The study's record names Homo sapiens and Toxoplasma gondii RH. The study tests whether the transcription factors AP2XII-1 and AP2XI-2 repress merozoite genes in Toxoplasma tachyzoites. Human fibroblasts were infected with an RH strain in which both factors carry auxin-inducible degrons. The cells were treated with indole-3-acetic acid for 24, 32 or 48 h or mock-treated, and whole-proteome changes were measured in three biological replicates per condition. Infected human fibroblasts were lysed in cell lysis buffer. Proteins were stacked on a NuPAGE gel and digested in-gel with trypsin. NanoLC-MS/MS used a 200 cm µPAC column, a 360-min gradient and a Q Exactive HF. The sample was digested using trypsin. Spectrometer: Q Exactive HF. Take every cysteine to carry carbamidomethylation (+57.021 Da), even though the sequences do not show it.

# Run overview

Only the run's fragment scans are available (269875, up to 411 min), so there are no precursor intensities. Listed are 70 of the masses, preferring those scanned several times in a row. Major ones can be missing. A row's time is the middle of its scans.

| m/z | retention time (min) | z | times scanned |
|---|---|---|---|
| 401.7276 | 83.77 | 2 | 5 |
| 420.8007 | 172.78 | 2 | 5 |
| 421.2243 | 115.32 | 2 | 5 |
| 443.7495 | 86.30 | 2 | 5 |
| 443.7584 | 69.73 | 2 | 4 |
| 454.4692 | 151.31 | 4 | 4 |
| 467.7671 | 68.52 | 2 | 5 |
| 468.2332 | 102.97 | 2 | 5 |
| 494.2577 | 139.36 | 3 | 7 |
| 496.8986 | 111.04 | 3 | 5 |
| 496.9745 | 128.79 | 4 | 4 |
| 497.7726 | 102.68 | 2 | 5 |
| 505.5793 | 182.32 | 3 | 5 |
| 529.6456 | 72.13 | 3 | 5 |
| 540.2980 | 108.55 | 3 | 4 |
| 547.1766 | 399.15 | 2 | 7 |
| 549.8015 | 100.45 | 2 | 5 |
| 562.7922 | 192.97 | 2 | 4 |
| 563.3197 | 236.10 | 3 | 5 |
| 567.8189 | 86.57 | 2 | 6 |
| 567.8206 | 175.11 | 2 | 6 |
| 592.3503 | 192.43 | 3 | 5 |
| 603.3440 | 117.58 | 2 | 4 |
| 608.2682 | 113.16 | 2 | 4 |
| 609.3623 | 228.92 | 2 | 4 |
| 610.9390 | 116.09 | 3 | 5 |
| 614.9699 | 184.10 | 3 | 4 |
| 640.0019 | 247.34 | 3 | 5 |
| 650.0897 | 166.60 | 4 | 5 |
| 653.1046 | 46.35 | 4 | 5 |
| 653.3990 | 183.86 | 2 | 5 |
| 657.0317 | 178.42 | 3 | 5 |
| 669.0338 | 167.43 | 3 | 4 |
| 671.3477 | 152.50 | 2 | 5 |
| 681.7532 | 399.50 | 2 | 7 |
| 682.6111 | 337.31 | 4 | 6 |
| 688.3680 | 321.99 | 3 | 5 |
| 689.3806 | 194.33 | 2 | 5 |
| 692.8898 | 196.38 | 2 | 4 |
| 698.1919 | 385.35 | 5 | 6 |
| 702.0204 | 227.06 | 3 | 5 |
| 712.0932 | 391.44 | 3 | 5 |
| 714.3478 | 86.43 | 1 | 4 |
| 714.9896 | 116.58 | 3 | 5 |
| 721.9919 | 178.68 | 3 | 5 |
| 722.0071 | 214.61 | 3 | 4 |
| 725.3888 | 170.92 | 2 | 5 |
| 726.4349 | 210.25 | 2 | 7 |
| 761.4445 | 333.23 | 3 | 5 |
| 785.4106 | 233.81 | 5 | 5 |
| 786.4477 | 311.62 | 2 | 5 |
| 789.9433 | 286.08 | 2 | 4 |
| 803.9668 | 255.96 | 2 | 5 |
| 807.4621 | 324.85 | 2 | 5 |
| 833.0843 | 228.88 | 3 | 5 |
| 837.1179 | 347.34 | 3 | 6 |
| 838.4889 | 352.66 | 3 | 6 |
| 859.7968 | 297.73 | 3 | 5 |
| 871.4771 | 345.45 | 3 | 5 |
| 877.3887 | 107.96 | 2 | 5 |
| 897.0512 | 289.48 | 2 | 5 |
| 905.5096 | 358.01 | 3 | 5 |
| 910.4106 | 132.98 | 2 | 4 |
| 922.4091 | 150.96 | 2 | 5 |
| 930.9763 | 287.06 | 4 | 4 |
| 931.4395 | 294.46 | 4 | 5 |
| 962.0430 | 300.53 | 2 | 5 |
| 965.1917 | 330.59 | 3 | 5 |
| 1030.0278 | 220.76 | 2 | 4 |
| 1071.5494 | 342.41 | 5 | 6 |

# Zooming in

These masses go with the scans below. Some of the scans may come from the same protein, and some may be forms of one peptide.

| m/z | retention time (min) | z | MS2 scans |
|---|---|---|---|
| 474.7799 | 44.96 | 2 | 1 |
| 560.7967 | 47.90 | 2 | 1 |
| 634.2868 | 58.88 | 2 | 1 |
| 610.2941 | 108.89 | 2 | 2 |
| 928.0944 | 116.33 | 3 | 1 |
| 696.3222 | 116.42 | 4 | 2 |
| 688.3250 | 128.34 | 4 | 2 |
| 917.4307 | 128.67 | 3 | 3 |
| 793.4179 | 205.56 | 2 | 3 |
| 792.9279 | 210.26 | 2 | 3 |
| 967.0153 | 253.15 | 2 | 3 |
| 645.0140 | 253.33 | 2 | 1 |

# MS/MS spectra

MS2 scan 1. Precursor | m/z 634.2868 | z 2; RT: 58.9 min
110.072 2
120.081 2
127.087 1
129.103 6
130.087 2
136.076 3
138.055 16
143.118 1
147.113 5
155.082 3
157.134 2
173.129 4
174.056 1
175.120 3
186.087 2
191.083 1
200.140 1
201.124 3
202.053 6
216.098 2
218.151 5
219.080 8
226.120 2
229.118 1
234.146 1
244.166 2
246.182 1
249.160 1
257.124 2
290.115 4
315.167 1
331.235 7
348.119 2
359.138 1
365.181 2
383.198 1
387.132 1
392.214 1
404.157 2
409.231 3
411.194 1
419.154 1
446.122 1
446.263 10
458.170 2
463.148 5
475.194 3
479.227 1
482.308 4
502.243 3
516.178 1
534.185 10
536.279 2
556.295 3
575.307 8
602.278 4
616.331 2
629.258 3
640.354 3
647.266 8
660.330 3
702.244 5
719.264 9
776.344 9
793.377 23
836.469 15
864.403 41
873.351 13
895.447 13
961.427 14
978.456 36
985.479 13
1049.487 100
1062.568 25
Ion assignments:
y1-H2O 129.103
y1-NH3 130.087
y1 147.113
b2-CH4SO 155.082
internal-AN 186.087
a2 191.083
y2-H2O 200.140
y2-NH3 201.124
y2 218.151
b2 219.080
b3-CH4SO 226.120
internal-DL 229.118
internal-ANA 257.124
b3 290.115
y3 331.235
internal-W[+31.9898]E 348.119
b4-NH3 387.132
b4 404.157
internal-AW[+31.9898]E 419.154
y4 446.263
b5-NH3 458.170
internal-W[+31.9898]ED 463.148
b5 475.194
internal-AW[+31.9898]ED 534.185
y5 575.307
y6-NH3 776.344
y6 793.377
y7 864.403
y8-NH3 961.427
y8 978.456
y9 1049.487
Candidates:
1. AM[+15.9949]ANAW[+31.9898]EDLAK [good, 90%]

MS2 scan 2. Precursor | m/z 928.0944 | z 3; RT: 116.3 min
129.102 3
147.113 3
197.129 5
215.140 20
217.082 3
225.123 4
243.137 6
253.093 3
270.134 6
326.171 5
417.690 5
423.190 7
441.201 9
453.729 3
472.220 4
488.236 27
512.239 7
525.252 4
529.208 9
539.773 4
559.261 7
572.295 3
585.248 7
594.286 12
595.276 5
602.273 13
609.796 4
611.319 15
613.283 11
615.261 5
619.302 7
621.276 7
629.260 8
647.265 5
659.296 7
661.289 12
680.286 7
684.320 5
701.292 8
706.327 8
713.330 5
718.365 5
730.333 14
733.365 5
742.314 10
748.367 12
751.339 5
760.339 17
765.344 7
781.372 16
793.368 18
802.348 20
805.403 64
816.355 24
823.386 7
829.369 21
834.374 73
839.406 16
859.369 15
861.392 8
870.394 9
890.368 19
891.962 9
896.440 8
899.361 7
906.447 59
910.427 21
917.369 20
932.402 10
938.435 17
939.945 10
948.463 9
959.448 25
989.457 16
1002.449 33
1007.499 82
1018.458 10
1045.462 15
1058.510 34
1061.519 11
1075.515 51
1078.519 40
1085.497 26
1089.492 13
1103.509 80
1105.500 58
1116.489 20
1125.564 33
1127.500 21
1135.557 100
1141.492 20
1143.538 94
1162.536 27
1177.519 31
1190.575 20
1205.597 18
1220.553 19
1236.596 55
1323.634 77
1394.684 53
Ion assignments:
y1-H2O 129.102
y1 147.113
y3++ 197.129
a2 215.140
b2-H2O 225.123
b2 243.137
b3-H2O 326.171
b4-H2O 441.201
y7++ 453.729
b5-H2O 512.239
internal-FEHD 529.208
y9++ 539.773
y4-NH3 594.286
internal-HW[+31.9898]FV 602.273
y11-H2O++ 609.796
y4 611.319
b6-H2O 613.283
b13++ 730.333
y6 805.403
y16-NH3++ 861.392
y7 906.447
y17++ 938.435
y8 1007.499
y9-NH3 1061.519
y10 1135.557
b10-H2O 1141.492
y21++ 1162.536
y11 1236.596
y12 1323.634
y13 1394.684
Candidates:
1. ELTDATFEHDTQASTGATTGHW[+31.9898]FVK [fair, 80%]
2. none of these [speculative, 20%]

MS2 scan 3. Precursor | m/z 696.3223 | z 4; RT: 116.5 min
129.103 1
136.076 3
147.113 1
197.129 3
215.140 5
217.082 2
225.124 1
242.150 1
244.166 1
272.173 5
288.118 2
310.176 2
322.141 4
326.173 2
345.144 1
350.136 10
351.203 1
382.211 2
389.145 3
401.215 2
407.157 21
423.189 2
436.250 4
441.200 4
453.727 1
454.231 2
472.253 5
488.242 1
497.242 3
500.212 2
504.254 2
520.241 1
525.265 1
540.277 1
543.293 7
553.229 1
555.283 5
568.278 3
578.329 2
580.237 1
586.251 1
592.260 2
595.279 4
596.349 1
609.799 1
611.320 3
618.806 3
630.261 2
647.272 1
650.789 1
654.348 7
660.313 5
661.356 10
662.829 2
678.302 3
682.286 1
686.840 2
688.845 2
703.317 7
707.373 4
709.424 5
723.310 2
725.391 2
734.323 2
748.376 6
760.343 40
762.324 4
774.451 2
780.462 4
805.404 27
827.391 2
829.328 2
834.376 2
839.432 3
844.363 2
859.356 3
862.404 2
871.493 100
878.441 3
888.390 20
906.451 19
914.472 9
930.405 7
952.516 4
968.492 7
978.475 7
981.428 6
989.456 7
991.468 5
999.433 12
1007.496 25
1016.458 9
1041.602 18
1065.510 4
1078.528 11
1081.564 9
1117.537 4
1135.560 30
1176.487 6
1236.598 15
Ion assignments:
y1-H2O 129.103
y1 147.113
y3++ 197.129
a2 215.140
b2-H2O 225.124
internal-TDA 288.118
b3-H2O 326.173
internal-DTQ 345.144
b4-H2O 441.200
y7++ 453.727
y8++ 504.254
y10++ 568.278
b10++ 580.237
y11-H2O++ 609.799
y4 611.320
y11++ 618.806
y13-H2O++ 688.845
y5 748.376
b7-H2O 760.343
y6 805.404
b16-NH3++ 844.363
b17++ 888.390
y7 906.451
b18-NH3++ 930.405
b19++ 989.456
y8 1007.496
y9 1078.528
y10-H2O 1117.537
y10 1135.560
y11 1236.598
Candidates:
1. ELTDATFEHDTQASTGATTGHW[+31.9898]FVK [tentative, 40%]
2. none of these [tentative, 60%]

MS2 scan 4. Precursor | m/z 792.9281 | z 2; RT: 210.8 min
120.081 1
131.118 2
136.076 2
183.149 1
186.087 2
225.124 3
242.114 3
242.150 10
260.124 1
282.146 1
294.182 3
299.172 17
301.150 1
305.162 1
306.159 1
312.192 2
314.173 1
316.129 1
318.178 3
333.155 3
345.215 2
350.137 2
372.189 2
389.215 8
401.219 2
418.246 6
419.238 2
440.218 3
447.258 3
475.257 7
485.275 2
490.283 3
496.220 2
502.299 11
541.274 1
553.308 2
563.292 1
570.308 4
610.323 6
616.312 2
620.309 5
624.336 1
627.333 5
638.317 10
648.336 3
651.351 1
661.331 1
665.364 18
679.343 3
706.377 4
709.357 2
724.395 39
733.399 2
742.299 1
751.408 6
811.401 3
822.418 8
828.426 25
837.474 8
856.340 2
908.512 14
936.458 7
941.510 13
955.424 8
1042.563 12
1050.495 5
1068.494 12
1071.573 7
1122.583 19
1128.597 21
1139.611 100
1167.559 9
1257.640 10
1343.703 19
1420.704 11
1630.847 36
Ion assignments:
F immonium 120.081
Y immonium 136.076
internal-QG 186.087
b2-NH3 225.124
b2 242.150
b3-NH3 282.146
internal-PTL-H2O 294.182
b3 299.172
y3-NH3 301.150
internal-PTL 312.192
y3 318.178
internal-QGF 333.155
y4-NH3 372.189
y4 389.215
internal-LYY 440.218
internal-PTLY 475.257
y5-NH3 485.275
y5 502.299
y10++ 570.308
internal-PTLYY 638.317
y6-NH3 648.336
y6 665.364
internal-PTLYYL 751.408
y7-NH3 811.401
y7 828.426
y8 941.510
y9 1042.563
y10-NH3 1122.583
y10 1139.611
y12 1343.703
Candidates:
1. IQGFPTLYYLANGK [firm, 99%]
Looks chimeric with: TTGIVLDSGDGVSHTVPIYEGYALPHAIMR, 4+, precursor 793.16. Ions: b3 260.124, y2 306.159, y4 490.283, y6 724.395, y7 837.474, y8 908.512, y9 1071.573, y10 1128.597, y11 1257.640, y12 1420.704, y14 1630.847

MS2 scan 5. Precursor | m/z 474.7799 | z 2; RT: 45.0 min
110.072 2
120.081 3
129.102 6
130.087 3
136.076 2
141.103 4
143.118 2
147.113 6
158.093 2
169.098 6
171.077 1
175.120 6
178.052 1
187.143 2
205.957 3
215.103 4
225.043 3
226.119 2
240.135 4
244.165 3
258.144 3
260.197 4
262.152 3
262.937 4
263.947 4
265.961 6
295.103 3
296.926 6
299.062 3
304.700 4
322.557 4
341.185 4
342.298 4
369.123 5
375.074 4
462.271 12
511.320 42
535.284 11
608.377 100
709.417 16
Ion assignments:
y1-H2O 129.102
y1-NH3 130.087
a2 141.103
y1 147.113
b2 169.098
b3 240.135
b4 341.185
internal-PPPAV 462.271
y5 511.320
b6 535.284
y6 608.377
y7 709.417
Candidates:
1. APATPPPAVK [firm, 99%]

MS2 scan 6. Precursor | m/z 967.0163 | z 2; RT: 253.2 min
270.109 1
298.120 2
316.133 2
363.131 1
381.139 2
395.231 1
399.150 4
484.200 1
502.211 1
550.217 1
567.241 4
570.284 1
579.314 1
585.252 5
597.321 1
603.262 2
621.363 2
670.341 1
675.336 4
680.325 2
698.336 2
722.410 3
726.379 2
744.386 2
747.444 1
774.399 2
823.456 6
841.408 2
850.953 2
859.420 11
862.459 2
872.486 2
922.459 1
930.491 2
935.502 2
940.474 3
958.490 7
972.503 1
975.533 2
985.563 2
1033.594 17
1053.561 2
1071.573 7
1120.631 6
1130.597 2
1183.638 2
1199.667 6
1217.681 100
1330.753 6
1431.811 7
Ion assignments:
internal-IPSP 395.231
b5-H2O 484.200
b5 502.211
b6-H2O 585.252
internal-PSPLTT 597.321
b6 603.262
y5 621.363
internal-PLTTFD 675.336
b7-H2O 698.336
y6 722.410
y7 823.456
parent-NH3++ 958.490
y9 1033.594
y10 1120.631
y11-H2O 1199.667
y11 1217.681
y12 1330.753
y13 1431.811
Candidates:
1. SVEGETIPSPLTTFDVLK [good, 90%]

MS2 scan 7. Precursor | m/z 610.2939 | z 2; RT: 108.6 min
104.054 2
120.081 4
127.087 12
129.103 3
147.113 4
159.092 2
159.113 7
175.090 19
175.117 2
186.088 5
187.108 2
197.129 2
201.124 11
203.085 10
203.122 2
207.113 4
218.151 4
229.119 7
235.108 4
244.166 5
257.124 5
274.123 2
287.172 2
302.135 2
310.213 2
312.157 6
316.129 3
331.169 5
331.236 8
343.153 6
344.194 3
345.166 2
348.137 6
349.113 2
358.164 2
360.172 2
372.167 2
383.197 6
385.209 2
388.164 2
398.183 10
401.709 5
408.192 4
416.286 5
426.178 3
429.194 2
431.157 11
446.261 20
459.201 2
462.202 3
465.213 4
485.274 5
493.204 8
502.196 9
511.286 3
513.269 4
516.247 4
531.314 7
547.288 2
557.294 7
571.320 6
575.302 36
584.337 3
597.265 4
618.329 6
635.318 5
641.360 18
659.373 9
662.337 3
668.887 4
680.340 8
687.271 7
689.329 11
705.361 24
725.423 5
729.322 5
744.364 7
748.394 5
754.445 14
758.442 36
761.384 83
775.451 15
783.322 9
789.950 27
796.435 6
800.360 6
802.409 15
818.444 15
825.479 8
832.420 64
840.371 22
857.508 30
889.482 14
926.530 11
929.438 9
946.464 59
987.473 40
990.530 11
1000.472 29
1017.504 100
Compared with scan 1, this peptide measures about 47.99 Da lighter. Recurring here: scan 1's y1, y2, y3, y4 and y5.
Ion assignments:
M immonium 104.054
y1-H2O 129.103
y1 147.113
W immonium 159.092
a2 175.090
internal-AN 186.088
y2-NH3 201.124
b2 203.085
y2 218.151
internal-ANA 257.124
b3 274.123
internal-WE 316.129
y3 331.236
internal-EDL 358.164
a4 360.172
internal-NAW 372.167
b4 388.164
internal-WED 431.157
y4 446.261
b5 459.201
internal-AWED 502.196
y5-H2O 557.294
y5 575.302
y6-NH3 744.364
y6 761.384
y7 832.420
y8-NH3 929.438
y8 946.464
y9-NH3 1000.472
y9 1017.504
Candidates:
1. AMANAWEDLAK [firm, 99%]
Looks chimeric with: DLTALSNM[+15.9949]LPK, 2+, precursor 609.83. Ions: b2 229.119, y2 244.166, y5 618.329, y6 705.361, y7 818.444, y8 889.482, y9 990.530

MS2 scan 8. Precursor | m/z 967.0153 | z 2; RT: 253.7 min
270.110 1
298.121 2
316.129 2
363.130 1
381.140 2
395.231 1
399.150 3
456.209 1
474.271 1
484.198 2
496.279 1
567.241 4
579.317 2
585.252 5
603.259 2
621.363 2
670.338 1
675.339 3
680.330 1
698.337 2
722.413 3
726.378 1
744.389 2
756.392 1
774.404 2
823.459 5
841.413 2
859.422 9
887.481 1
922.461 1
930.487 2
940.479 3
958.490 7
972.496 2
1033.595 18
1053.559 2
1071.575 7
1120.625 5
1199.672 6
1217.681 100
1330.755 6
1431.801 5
The same precursor as scan 6. The peaks in common include scan 6's y5, y6, y7, y9, y10, y11, y12 and y13.
Ion assignments:
internal-IPSP 395.231
b5-H2O 484.198
internal-PSPLT 496.279
b6-H2O 585.252
b6 603.259
y5 621.363
internal-PLTTFD 675.339
b7-H2O 698.337
y6 722.413
y7 823.459
parent-NH3++ 958.490
y9 1033.595
y10 1120.625
y11-H2O 1199.672
y11 1217.681
y12 1330.755
y13 1431.801
Candidates:
1. SVEGETIPSPLTTFDVLK [good, 90%]

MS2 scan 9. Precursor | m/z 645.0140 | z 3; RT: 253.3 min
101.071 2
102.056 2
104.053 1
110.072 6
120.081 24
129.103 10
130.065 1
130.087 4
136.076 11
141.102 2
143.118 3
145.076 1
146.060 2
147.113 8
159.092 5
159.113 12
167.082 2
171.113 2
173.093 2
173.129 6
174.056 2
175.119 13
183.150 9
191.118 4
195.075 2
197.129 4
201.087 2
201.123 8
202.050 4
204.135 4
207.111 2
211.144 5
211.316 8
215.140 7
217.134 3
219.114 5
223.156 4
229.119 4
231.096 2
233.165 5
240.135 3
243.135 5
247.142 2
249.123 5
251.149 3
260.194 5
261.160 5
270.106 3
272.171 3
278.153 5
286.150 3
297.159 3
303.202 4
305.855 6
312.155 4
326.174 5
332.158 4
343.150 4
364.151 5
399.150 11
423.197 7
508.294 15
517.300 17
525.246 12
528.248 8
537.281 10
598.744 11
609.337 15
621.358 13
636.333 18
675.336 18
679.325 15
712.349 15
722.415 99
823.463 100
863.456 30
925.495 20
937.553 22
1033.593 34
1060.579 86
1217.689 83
Same neutral mass as scan 6, in a different charge state and at about the same time. Shared peaks include scan 6's y5, y6, y7, y9 and y11.
Ion assignments:
E immonium 102.056
F immonium 120.081
y1-H2O 129.103
y1-NH3 130.087
y1 147.113
a2 159.113
internal-IP-CO 183.150
internal-TI-H2O 197.129
internal-VE-CO 201.123
internal-IP 211.144
internal-TI 215.140
internal-VE 229.119
internal-ET 231.096
internal-TF 249.123
y2 260.194
internal-TFD 364.151
y9-H2O++ 508.294
y9++ 517.300
y11++ 609.337
y5 621.358
internal-PLTTFD 675.336
y6 722.415
y7 823.463
y9 1033.593
y11 1217.689
Candidates:
1. SVEGETIPSPLTTFDVLK [good, 90%]

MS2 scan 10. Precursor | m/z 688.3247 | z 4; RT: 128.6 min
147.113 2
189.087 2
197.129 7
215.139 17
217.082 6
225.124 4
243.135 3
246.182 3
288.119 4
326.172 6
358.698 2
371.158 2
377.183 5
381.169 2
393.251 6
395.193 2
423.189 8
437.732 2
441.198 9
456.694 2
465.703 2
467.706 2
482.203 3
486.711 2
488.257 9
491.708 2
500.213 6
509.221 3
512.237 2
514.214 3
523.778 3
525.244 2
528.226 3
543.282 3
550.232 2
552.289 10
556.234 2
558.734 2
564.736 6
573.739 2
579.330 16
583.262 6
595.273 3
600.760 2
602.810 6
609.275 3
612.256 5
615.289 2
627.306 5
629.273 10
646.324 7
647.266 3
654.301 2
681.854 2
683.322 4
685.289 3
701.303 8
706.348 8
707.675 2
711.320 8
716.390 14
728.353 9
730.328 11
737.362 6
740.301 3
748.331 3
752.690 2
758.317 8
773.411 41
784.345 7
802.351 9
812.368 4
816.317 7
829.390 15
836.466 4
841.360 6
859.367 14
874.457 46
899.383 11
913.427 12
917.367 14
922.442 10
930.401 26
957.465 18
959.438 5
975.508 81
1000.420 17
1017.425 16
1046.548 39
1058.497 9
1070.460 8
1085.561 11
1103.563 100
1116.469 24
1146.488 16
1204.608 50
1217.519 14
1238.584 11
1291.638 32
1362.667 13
Ion assignments:
y1 147.113
internal-ST 189.087
y3++ 197.129
a2 215.139
internal-TD 217.082
b2-H2O 225.124
b2 243.135
y2 246.182
internal-TDA 288.119
b3-H2O 326.172
y5++ 358.698
internal-GHW 381.169
y3 393.251
y7++ 437.732
b4-H2O 441.198
internal-HDTQ 482.203
y8++ 488.257
b5-H2O 512.237
y9++ 523.778
y10-H2O++ 543.282
y10++ 552.289
y4 579.330
y11++ 602.810
y12++ 646.324
y5 716.390
b13++ 730.328
y14-NH3++ 737.362
y6 773.411
y7 874.457
y17++ 922.442
b18-NH3++ 930.401
y8 975.508
y9 1046.548
y10-H2O 1085.561
y10 1103.563
y11 1204.608
y12 1291.638
Candidates:
1. ELTDATFEHDTQASTGATTGHWFVK [firm, 99%]

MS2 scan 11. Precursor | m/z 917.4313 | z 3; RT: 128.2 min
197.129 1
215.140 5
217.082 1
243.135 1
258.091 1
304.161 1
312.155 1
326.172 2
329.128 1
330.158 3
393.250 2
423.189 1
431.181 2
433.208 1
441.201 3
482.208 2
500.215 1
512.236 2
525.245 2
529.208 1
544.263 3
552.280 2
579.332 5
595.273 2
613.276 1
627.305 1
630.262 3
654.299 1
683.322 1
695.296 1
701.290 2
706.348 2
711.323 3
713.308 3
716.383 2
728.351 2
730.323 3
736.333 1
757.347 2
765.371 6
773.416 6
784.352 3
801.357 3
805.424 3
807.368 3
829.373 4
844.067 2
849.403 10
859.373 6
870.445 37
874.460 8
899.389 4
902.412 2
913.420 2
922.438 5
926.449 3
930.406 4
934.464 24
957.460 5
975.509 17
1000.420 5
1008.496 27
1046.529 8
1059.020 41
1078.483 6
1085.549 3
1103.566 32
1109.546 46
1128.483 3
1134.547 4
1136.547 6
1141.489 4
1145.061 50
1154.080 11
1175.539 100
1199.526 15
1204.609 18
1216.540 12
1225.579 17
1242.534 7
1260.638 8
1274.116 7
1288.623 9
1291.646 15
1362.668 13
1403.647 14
Same neutral mass as scan 10, in a different charge state and at about the same time. The peaks in common include scan 10's y7, y8, y9, y10, y10++, y11, y12 and y17++.
Ion assignments:
y3++ 197.129
a2 215.140
b2 243.135
b3-H2O 326.172
y3 393.250
b4-H2O 441.201
b5-H2O 512.236
internal-FEHD 529.208
y10++ 552.280
y4 579.332
b6-H2O 613.276
y5 716.383
b13++ 730.323
y6 773.416
y7 874.460
y17-H2O++ 913.420
y17++ 922.438
b18-NH3++ 930.406
y8 975.509
y9 1046.529
y10-H2O 1085.549
y10 1103.566
b10-H2O 1141.489
y11 1204.609
b11-H2O 1242.534
y12 1291.646
y13 1362.668
Candidates:
1. ELTDATFEHDTQASTGATTGHWFVK [firm, 99%]

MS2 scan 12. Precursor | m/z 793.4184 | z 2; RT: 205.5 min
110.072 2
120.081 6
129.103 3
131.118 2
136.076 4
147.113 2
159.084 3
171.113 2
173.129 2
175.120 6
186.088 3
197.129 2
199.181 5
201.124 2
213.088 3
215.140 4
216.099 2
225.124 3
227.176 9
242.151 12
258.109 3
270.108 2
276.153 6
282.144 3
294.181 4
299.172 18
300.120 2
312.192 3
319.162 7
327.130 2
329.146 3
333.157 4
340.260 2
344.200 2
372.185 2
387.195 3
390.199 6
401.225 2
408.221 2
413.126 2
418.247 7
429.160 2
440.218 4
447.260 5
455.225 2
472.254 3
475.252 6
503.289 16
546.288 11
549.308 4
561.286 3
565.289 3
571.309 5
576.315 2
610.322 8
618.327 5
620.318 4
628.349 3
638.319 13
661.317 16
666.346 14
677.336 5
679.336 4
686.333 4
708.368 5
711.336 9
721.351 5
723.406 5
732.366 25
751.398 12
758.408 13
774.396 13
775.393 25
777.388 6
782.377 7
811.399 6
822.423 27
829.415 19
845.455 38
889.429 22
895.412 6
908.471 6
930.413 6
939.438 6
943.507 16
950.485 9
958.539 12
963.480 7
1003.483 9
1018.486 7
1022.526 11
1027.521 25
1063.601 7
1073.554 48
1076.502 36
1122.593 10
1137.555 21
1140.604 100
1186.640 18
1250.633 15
Compared with scan 4, the neutral mass is about 0.98 Da heavier. Shared peaks include scan 4's b2 and b3. Moved by the same mass: that scan's y3 to 319.162, y4 to 390.199, y5 to 503.289, y6 to 666.346, y7 to 829.415.
Ion assignments:
F immonium 120.081
y1-H2O 129.103
Y immonium 136.076
y1 147.113
b2-NH3 225.124
b2 242.151
b3-NH3 282.144
internal-PTL-H2O 294.181
b3 299.172
internal-PTL 312.192
y3 319.162
internal-QGF 333.157
y4-H2O 372.185
y4 390.199
internal-LYY 440.218
y5 503.289
internal-PTLYY 638.319
y6 666.346
y7 829.415
y10-H2O 1122.593
y10 1140.604
Candidates:
1. IQGFPTLYYLAN[+0.9840]GK [good, 90%]

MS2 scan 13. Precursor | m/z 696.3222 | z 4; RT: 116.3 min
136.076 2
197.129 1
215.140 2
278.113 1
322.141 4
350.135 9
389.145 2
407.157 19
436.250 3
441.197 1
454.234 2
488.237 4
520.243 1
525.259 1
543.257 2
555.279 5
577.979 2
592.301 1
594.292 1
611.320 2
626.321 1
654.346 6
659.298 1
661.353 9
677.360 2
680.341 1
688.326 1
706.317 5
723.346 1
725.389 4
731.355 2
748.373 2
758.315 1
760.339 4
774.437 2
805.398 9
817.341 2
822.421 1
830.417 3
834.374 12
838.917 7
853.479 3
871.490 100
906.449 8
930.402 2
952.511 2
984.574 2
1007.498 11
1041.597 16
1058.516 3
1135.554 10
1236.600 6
Ion assignments:
y3++ 197.129
a2 215.140
b4-H2O 441.197
y4-NH3 594.292
y4 611.320
y5-NH3 731.355
y5 748.373
y6 805.398
y7 906.449
b18-NH3++ 930.402
y8 1007.498
y10 1135.554
y11 1236.600
Candidates:
1. ELTDATFEHDTQASTGATTGHW[+31.9898]FVK [tentative, 40%]
2. none of these [tentative, 60%]

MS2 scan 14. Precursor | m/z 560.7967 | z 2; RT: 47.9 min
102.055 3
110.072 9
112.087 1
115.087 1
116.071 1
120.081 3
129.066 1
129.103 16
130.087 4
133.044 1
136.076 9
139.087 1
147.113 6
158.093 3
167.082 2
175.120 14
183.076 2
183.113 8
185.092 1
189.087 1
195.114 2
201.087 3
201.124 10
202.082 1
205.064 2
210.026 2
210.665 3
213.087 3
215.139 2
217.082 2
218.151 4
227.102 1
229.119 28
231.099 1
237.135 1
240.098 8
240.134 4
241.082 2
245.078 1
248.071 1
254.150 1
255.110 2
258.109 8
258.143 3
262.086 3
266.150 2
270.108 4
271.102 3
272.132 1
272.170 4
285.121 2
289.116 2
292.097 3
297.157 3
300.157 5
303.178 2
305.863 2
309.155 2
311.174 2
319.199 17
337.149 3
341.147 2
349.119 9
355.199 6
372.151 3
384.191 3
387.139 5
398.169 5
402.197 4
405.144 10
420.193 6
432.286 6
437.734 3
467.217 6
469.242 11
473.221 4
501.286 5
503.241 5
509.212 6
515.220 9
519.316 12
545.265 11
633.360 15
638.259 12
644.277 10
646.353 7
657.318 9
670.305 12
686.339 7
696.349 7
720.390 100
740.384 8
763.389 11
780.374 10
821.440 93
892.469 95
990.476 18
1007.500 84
Ion assignments:
y1-H2O 129.103
y1-NH3 130.087
y1 147.113
internal-TS 189.087
a2 201.124
internal-SN 202.082
internal-IT 215.139
y2 218.151
b2 229.119
internal-SNS 289.116
b3 300.157
y3 319.199
internal-SNSI 402.197
y4 432.286
y9-H2O++ 437.734
y5 519.316
y6 633.360
y7 720.390
y8 821.440
y9 892.469
y10-NH3 990.476
y10 1007.500
Candidates:
1. LDATSNSITAK [firm, 99%]

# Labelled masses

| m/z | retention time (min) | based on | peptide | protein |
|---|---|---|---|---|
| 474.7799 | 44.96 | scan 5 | APATPPPAVK | Thioredoxin domain-containing protein (B9PPS0) |
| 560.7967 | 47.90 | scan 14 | LDATSNSITAK | Thioredoxin domain-containing protein (B9PPS0) |
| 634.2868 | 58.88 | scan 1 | AM[+15.9949]ANAW[+31.9898]EDLAK | Thioredoxin domain-containing protein (B9PPS0) |
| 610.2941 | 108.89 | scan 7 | AMANAWEDLAK | Thioredoxin domain-containing protein (B9PPS0) |
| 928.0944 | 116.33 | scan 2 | ELTDATFEHDTQASTGATTGHW[+31.9898]FVK (uncertain) | Thioredoxin domain-containing protein (B9PPS0), if the peptide is right |
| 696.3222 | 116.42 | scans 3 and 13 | ELTDATFEHDTQASTGATTGHW[+31.9898]FVK (only a guess) | Thioredoxin domain-containing protein (B9PPS0), if the peptide is right |
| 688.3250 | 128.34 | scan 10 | ELTDATFEHDTQASTGATTGHWFVK | Thioredoxin domain-containing protein (B9PPS0) |
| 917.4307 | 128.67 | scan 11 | ELTDATFEHDTQASTGATTGHWFVK | Thioredoxin domain-containing protein (B9PPS0) |
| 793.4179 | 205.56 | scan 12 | IQGFPTLYYLAN[+0.9840]GK | Thioredoxin domain-containing protein (B9PPS0) |
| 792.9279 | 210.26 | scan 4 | IQGFPTLYYLANGK | Thioredoxin domain-containing protein (B9PPS0) |
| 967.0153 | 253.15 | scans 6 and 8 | SVEGETIPSPLTTFDVLK | Thioredoxin domain-containing protein (B9PPS0) |
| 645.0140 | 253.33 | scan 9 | SVEGETIPSPLTTFDVLK | Thioredoxin domain-containing protein (B9PPS0) |

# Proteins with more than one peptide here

- Scans 1, 4, 5, 6, 7, 8, 9, 10, 11, 12 and 14: 6 peptides of Thioredoxin domain-containing protein (BN1205_004650, B9PPS0, Toxoplasma gondii). These scans cover residues 117-151, 162-172, 183-193, 197-210 and 233-250 of its 312 residues. Scans 2, 3 and 13 may belong here too.